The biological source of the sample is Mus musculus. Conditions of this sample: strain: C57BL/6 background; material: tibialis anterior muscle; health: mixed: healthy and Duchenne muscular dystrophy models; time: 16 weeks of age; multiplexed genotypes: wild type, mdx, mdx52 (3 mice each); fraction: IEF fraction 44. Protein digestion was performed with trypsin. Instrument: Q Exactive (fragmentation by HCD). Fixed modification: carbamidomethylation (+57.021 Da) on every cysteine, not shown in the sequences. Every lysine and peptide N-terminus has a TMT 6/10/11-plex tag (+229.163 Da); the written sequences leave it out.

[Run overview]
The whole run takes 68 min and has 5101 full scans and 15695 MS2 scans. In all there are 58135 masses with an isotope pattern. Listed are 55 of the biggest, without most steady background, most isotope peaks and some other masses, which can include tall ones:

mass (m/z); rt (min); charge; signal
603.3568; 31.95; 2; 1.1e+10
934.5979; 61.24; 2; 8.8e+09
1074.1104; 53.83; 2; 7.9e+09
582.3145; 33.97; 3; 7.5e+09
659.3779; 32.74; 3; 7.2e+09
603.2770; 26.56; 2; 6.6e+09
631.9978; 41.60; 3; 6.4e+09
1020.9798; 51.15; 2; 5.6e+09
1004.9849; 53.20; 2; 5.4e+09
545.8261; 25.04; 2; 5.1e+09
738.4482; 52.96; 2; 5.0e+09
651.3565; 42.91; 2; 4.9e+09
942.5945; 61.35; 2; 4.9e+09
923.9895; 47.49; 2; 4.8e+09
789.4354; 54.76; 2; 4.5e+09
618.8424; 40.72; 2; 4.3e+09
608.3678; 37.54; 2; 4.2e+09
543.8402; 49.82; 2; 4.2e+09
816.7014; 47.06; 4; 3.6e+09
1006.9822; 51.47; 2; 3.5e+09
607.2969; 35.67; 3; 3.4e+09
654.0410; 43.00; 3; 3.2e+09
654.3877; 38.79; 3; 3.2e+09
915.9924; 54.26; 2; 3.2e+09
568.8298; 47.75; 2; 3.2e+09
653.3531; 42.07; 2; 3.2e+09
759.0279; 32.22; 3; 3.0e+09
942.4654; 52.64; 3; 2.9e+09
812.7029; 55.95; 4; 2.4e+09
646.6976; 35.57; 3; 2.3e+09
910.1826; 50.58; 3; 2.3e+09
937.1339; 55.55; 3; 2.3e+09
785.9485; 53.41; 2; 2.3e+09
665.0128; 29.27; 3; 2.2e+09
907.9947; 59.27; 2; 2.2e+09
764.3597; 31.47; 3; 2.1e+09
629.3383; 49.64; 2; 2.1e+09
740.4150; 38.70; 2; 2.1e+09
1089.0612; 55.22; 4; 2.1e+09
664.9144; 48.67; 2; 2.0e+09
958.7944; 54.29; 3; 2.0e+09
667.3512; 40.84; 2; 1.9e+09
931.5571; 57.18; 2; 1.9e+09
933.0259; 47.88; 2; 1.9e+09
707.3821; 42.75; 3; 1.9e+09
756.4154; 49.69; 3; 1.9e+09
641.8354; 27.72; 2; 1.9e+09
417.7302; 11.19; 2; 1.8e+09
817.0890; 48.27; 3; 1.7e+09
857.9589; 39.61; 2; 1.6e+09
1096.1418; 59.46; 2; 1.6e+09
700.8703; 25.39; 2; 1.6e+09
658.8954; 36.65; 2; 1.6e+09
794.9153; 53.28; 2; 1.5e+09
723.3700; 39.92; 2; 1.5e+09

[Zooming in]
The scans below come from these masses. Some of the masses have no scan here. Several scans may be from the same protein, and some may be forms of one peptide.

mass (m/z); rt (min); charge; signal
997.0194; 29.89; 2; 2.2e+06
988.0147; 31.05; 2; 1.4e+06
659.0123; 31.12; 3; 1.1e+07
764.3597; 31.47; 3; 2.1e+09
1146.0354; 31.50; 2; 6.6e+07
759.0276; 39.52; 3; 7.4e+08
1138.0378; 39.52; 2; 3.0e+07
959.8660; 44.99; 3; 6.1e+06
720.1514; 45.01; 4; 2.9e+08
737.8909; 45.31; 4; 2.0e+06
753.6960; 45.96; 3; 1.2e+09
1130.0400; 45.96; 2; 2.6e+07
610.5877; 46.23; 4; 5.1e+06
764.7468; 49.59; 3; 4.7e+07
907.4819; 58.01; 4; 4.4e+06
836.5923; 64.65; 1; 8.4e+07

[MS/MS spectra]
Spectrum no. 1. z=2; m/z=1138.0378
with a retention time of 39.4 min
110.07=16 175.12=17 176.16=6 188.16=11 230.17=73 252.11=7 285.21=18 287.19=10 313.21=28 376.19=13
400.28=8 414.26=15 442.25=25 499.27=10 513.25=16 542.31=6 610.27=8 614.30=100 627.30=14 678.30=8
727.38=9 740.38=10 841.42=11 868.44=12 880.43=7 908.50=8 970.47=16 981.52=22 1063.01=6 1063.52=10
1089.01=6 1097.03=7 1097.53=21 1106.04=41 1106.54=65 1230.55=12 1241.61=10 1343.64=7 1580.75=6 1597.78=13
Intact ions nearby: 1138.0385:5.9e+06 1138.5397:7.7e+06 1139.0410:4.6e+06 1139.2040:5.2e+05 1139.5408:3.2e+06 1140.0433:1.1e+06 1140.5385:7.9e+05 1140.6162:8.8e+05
Rank 1: M(ox)EGDLNEMEIQLNHSNR, 0.99
Source protein: Myosin-1 (Myh1, Q5SX40) (or a close relative)
Peak annotations: 175.12 is y1 | 376.19 is y3 | 513.25 is y4 | 627.30 is y5 | 740.38 is y6 | 868.44 is y7 | 981.52 is y8 | 1241.61 is y10 | 1597.78 is y13 | 678.30 is b4 | 610.27 is y5-NH3 | 1580.75 is y13-NH3 | 442.25 is b2-CH4SO | 499.27 is b3-CH4SO | 614.30 is b4-CH4SO | 727.38 is b5-CH4SO | 841.42 is b6-CH4SO | 970.47 is b7-CH4SO | 1230.55 is b9-CH4SO | 1343.64 is b10-CH4SO | 1106.04 is precursor-CH4SO²⁺ | 110.07 is immonium H | 230.17 is tag ion | 1106.54 is precursor-CH4SO²⁺ 13C

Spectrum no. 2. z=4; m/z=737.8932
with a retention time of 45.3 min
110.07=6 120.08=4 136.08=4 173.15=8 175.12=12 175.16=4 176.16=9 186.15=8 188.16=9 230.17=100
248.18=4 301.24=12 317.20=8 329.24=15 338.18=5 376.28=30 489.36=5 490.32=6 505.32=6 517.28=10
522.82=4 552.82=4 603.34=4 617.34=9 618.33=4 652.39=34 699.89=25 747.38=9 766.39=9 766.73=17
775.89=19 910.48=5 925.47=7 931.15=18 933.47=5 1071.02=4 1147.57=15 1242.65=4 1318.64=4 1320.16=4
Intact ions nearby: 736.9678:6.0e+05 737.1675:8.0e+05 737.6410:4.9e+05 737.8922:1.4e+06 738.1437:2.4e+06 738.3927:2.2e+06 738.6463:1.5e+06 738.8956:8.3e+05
Rank 1: SAETEKEMAN(deam)MKEEFEK, 0.95
Source protein: Myosin-1 (Myh1, Q5SX40)
Peak annotations: 376.28 is y1 | 505.32 is y2 | 652.39 is y3 | 910.48 is y5 | 699.89 is y7²⁺ | 317.20 is b1 | 517.28 is b3 | 618.33 is b4 | 552.82 is b6²⁺ | 617.34 is b7²⁺ | 775.89 is b10²⁺ | 766.39 is b14³⁺ | 120.08 is immonium F | 230.17 is tag ion | 766.73 is b14³⁺ 13C

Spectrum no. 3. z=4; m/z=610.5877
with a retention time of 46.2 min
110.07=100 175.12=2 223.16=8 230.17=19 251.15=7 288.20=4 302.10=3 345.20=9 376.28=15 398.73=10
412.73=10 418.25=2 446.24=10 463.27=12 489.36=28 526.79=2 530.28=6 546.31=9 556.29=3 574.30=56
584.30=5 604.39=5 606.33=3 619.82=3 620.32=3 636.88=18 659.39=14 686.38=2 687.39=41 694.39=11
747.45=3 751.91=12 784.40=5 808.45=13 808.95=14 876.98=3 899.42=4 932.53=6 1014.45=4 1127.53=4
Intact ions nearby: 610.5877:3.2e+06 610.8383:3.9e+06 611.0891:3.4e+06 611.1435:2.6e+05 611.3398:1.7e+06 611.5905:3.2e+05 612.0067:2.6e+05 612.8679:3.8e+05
Rank 1: DTQLHLDDALRGQE(me)DLK, 0.90
Source protein: Myosin-1 (Myh1, Q5SX40) (or a close relative)
Peak annotations: 376.28 is y1 | 489.36 is y2 | 604.39 is y3 | 747.45 is y4 | 932.53 is y6 | 636.88 is y9²⁺ | 694.39 is y10²⁺ | 751.91 is y11²⁺ | 808.45 is y12²⁺ | 876.98 is y13²⁺ | 345.20 is b1 | 446.24 is b2 | 574.30 is b3 | 687.39 is b4 | 412.73 is b5²⁺ | 526.79 is b7²⁺ | 584.30 is b8²⁺ | 619.82 is b9²⁺ | 556.29 is b3-H2O | 418.25 is a2 | 546.31 is a3 | 659.39 is a4 | 606.33 is precursor-NH3⁴⁺ | 223.16 is int LH-CO | 251.15 is int LH | 302.10 is int DDA | 110.07 is immonium H | 230.17 is tag ion | 620.32 is b9²⁺ 13C | 808.95 is y12²⁺ 13C

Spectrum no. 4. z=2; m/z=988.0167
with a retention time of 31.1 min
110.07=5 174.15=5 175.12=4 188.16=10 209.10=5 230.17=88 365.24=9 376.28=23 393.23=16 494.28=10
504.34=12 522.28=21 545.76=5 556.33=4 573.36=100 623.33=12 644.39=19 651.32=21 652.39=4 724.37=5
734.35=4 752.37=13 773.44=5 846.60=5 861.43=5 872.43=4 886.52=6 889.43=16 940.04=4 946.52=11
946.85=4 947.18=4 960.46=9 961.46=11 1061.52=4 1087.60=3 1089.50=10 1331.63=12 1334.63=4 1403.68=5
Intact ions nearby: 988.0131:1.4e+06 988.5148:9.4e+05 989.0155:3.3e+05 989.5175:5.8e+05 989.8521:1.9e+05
Rank 1: YEETHAELEAS(-h2o)QK, 0.90
Source protein: Myosin-1 (Myh1, Q5SX40) (or a close relative)
Peak annotations: 376.28 is y1 | 504.34 is y2 | 573.36 is y3 | 644.39 is y4 | 773.44 is y5 | 886.52 is y6 | 393.23 is b1 | 522.28 is b2 | 651.32 is b3 | 752.37 is b4 | 889.43 is b5 | 960.46 is b6 | 1089.50 is b7 | 1331.63 is b9 | 556.33 is y3-NH3 | 734.35 is b4-H2O | 365.24 is a1 | 494.28 is a2 | 623.33 is a3 | 724.37 is a4 | 861.43 is a5 | 1061.52 is a7 | 209.10 is int HA | 110.07 is immonium H | 230.17 is tag ion | 961.46 is b6 13C

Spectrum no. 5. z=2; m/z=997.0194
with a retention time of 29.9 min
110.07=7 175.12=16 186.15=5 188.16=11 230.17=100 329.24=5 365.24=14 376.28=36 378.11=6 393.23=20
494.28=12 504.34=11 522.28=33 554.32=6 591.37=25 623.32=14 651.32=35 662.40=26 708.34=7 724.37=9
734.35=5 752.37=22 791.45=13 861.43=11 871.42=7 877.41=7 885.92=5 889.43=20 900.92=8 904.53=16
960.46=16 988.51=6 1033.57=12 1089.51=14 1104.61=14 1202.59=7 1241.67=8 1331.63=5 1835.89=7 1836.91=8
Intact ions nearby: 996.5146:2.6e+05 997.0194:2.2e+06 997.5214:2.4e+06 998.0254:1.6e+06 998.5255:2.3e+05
Compared with scan 4, the neutral mass is about 18.01 Da heavier. Recurring here: that scan's b3, b4, b5, b6, b7, b9, y1 and y2. Shifted by that mass: that scan's y3 to 591.37, y4 to 662.40, y5 to 791.45, y6 to 904.53.
Rank 1: YEETHAELEASQK, 0.99
Source protein: Myosin-1 (Myh1, Q5SX40) (or a close relative)
Peak annotations: 376.28 is y1 | 504.34 is y2 | 591.37 is y3 | 662.40 is y4 | 791.45 is y5 | 904.53 is y6 | 1033.57 is y7 | 1104.61 is y8 | 1241.67 is y9 | 393.23 is b1 | 522.28 is b2 | 651.32 is b3 | 752.37 is b4 | 889.43 is b5 | 960.46 is b6 | 1089.51 is b7 | 1202.59 is b8 | 1331.63 is b9 | 734.35 is b4-H2O | 871.42 is b5-H2O | 365.24 is a1 | 494.28 is a2 | 623.32 is a3 | 724.37 is a4 | 861.43 is a5 | 988.51 is precursor-NH3²⁺ | 110.07 is immonium H | 230.17 is tag ion

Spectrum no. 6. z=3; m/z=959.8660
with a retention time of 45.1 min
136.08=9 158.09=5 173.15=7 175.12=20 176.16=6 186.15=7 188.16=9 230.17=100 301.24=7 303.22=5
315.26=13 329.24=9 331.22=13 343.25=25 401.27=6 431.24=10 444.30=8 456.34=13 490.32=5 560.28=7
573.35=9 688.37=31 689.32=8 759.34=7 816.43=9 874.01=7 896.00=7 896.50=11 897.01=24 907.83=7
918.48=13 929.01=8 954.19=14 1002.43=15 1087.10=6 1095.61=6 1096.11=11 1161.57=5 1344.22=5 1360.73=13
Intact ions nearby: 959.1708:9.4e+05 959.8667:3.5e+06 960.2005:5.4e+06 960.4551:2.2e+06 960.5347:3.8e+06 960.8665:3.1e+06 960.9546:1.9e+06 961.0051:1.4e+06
Rank 1: TLEDQVSELKTKEEEQQR, 0.95; or TLEDQLSEVKTKEEEQQR, 0.05
Different peptides fit this precursor.
Source protein: Myosin-1 (Myh1, Q5SX40)
Peak annotations for the leading candidate: 175.12 is y1 | 431.24 is y3 | 560.28 is y4 | 689.32 is y5 | 874.01 is y10²⁺ | 1095.61 is y14²⁺ | 331.22 is b1 | 444.30 is b2 | 573.35 is b3 | 688.37 is b4 | 816.43 is b5 | 158.09 is y1-NH3 | 1087.10 is y14-NH3²⁺ | 303.22 is a1 | 954.19 is precursor-NH3³⁺ | 230.17 is tag ion | 1096.11 is y14²⁺ 13C

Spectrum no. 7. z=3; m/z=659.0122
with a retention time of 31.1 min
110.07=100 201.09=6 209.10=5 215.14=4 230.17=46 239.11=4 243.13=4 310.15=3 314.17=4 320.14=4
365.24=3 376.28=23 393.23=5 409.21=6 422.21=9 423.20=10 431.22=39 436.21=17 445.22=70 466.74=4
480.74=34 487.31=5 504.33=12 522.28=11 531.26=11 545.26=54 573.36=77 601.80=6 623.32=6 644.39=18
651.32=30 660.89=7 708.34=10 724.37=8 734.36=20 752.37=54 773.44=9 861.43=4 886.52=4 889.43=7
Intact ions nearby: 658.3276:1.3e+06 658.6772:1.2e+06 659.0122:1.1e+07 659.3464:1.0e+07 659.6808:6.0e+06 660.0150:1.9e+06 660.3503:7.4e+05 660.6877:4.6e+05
Same neutral mass as scan 4, at another charge and at about the same time. Shared peaks include that scan's b4, b5, y1, y2, y3, y4, y5 and y6.
Rank 1: YEETHAELEAS(-h2o)QK, 0.90
Source protein: Myosin-1 (Myh1, Q5SX40) (or a close relative)
Peak annotations: 376.28 is y1 | 504.33 is y2 | 573.36 is y3 | 644.39 is y4 | 773.44 is y5 | 886.52 is y6 | 393.23 is b1 | 522.28 is b2 | 651.32 is b3 | 752.37 is b4 | 889.43 is b5 | 445.22 is b5²⁺ | 480.74 is b6²⁺ | 545.26 is b7²⁺ | 601.80 is b8²⁺ | 487.31 is y2-NH3 | 734.36 is b4-H2O | 436.21 is b5-H2O²⁺ | 365.24 is a1 | 623.32 is a3 | 724.37 is a4 | 861.43 is a5 | 201.09 is int AE | 209.10 is int HA | 215.14 is int EL-CO | 239.11 is int TH | 243.13 is int EL | 310.15 is int THA | 314.17 is int AEL | 110.07 is immonium H | 230.17 is tag ion

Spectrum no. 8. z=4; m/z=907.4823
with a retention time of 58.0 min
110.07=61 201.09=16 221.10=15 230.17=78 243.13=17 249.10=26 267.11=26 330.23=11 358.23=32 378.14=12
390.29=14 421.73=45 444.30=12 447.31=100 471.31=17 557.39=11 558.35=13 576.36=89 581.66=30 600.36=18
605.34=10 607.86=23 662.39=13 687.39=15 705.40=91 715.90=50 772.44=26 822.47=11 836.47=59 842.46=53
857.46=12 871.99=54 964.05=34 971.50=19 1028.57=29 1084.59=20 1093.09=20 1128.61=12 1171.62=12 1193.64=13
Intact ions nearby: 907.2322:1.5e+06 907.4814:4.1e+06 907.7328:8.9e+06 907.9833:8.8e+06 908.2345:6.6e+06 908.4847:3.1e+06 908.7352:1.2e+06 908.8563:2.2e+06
Rank 1: unassigned

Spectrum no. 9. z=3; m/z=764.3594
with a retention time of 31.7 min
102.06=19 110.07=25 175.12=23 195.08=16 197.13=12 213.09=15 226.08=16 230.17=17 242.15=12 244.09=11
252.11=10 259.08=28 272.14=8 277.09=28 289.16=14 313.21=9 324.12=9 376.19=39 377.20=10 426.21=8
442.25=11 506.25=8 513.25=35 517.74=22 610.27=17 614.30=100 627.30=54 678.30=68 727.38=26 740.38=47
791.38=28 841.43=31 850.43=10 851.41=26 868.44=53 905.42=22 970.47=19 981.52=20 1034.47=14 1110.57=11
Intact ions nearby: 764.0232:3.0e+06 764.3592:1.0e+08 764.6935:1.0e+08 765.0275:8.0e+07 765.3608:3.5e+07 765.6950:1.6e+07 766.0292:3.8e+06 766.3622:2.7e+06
Against scan 1, this peptide measures about 16.00 Da heavier. Recurring here: that scan's b4, y1, y3, y4, y5, y6, y7 and y8.
Rank 1: M(ox)EGDLNEM(ox)EIQLNHSNR, 0.99
Source protein: Myosin-1 (Myh1, Q5SX40) (or a close relative)
Peak annotations: 175.12 is y1 | 289.16 is y2 | 376.19 is y3 | 513.25 is y4 | 627.30 is y5 | 740.38 is y6 | 868.44 is y7 | 981.52 is y8 | 1110.57 is y9 | 377.20 is b1 | 506.25 is b2 | 678.30 is b4 | 791.38 is b5 | 905.42 is b6 | 1034.47 is b7 | 272.14 is y2-NH3 | 610.27 is y5-NH3 | 850.43 is y7-H2O | 851.41 is y7-NH3 | 426.21 is y7-NH3²⁺ | 442.25 is b2-CH4SO | 614.30 is b4-CH4SO | 727.38 is b5-CH4SO | 841.43 is b6-CH4SO | 970.47 is b7-CH4SO | 226.08 is int NE-H2O | 242.15 is int IQ | 244.09 is int NE | 252.11 is int NH | 259.08 is int EM(ox)-H2O | 277.09 is int EM(ox) | 102.06 is immonium E | 110.07 is immonium H | 230.17 is tag ion

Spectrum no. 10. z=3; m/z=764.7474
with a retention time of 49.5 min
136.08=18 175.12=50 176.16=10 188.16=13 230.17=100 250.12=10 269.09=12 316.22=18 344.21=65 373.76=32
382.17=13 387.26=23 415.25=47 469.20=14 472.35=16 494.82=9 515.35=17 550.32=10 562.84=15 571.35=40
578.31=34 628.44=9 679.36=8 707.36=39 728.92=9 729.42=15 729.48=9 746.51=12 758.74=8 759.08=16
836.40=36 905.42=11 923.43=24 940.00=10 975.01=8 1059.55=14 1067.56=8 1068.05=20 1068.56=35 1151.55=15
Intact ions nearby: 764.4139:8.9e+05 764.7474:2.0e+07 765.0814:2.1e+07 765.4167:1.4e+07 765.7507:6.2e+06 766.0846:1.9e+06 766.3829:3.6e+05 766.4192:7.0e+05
Rank 1: NAYEESLDH(ox)LETLKR, 0.90
Source protein: Myosin-1 (Myh1, Q5SX40)
Peak annotations: 175.12 is y1 | 746.51 is y4 | 373.76 is y4²⁺ | 494.82 is y6²⁺ | 571.35 is y7²⁺ | 728.92 is y10²⁺ | 975.01 is y14²⁺ | 344.21 is b1 | 415.25 is b2 | 578.31 is b3 | 707.36 is b4 | 836.40 is b5 | 923.43 is b6 | 1151.55 is b8 | 515.35 is y2-NH3 | 628.44 is y3-NH3 | 729.48 is y4-NH3 | 562.84 is y7-NH3²⁺ | 905.42 is b6-H2O | 316.22 is a1 | 387.26 is a2 | 550.32 is a3 | 679.36 is a4 | 758.74 is precursor-H2O³⁺ | 759.08 is precursor-NH3³⁺ | 269.09 is int DH(ox) | 382.17 is int LDH(ox) | 469.20 is int SLDH(ox) | 136.08 is immonium Y | 230.17 is tag ion | 729.42 is y10²⁺ 13C

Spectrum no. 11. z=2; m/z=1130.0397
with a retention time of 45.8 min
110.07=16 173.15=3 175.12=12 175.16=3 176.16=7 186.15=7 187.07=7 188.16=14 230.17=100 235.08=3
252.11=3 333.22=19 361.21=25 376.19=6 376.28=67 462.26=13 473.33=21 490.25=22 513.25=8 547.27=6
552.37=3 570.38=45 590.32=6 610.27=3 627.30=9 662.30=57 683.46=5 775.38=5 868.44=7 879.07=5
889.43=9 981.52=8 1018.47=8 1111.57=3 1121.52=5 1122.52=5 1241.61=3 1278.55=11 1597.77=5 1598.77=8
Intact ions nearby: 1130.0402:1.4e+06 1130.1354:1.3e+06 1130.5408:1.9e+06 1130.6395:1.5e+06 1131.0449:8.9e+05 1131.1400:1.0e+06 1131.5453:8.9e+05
Against scan 1, this peptide measures about 16.00 Da lighter. The peaks in common include that scan's y1, y3, y4, y5, y7, y8, y10 and y13. Moved by the same mass: scan 1's b4 to 662.30.
Rank 1: MEGDLNEMEIQLNHSNR, 0.99
Source protein: Myosin-1 (Myh1, Q5SX40) (or a close relative)
Peak annotations: 175.12 is y1 | 376.19 is y3 | 513.25 is y4 | 627.30 is y5 | 868.44 is y7 | 981.52 is y8 | 1241.61 is y10 | 1597.77 is y13 | 361.21 is b1 | 490.25 is b2 | 547.27 is b3 | 662.30 is b4 | 775.38 is b5 | 889.43 is b6 | 1018.47 is b7 | 1278.55 is b9 | 610.27 is y5-NH3 | 333.22 is a1 | 462.26 is a2 | 1121.52 is precursor-NH3²⁺ | 187.07 is int EG | 252.11 is int NH | 110.07 is immonium H | 230.17 is tag ion | 1598.77 is y13 13C

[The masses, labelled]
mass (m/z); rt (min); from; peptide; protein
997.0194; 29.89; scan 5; YEETHAELEASQK; Myh1 (or a close relative)
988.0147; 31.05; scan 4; YEETHAELEAS(-h2o)QK; Myh1 (or a close relative)
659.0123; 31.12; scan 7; YEETHAELEAS(-h2o)QK; Myh1 (or a close relative)
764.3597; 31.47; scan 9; M(ox)EGDLNEM(ox)EIQLNHSNR; Myh1 (or a close relative)
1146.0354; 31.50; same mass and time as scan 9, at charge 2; M(ox)EGDLNEM(ox)EIQLNHSNR; Myh1 (or a close relative)
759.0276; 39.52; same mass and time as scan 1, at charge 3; M(ox)EGDLNEMEIQLNHSNR; Myh1 (or a close relative)
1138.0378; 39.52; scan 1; M(ox)EGDLNEMEIQLNHSNR; Myh1 (or a close relative)
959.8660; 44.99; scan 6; TLEDQVSELKTKEEEQQR; Myh1
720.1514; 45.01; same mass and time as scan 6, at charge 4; TLEDQVSELKTKEEEQQR; Myh1
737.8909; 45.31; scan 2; SAETEKEMAN(deam)MKEEFEK; Myh1
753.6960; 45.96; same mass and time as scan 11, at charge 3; MEGDLNEMEIQLNHSNR; Myh1 (or a close relative)
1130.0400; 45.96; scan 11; MEGDLNEMEIQLNHSNR; Myh1 (or a close relative)
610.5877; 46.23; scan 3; DTQLHLDDALRGQE(me)DLK; Myh1 (or a close relative)
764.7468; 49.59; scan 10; NAYEESLDH(ox)LETLKR; Myh1
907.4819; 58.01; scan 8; unknown; -
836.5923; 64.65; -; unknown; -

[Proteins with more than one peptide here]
- Scans 1, 2, 3, 4, 5, 6, 7, 9, 10 and 11: 6 peptides of Myosin-1 (Myh1, Q5SX40). These scans cover residues 849-865, 1258-1275, 1467-1479, 1493-1507, 1625-1641 and 1659-1675 of its 1942 residues. 3 of the peptides could also come from a close relative.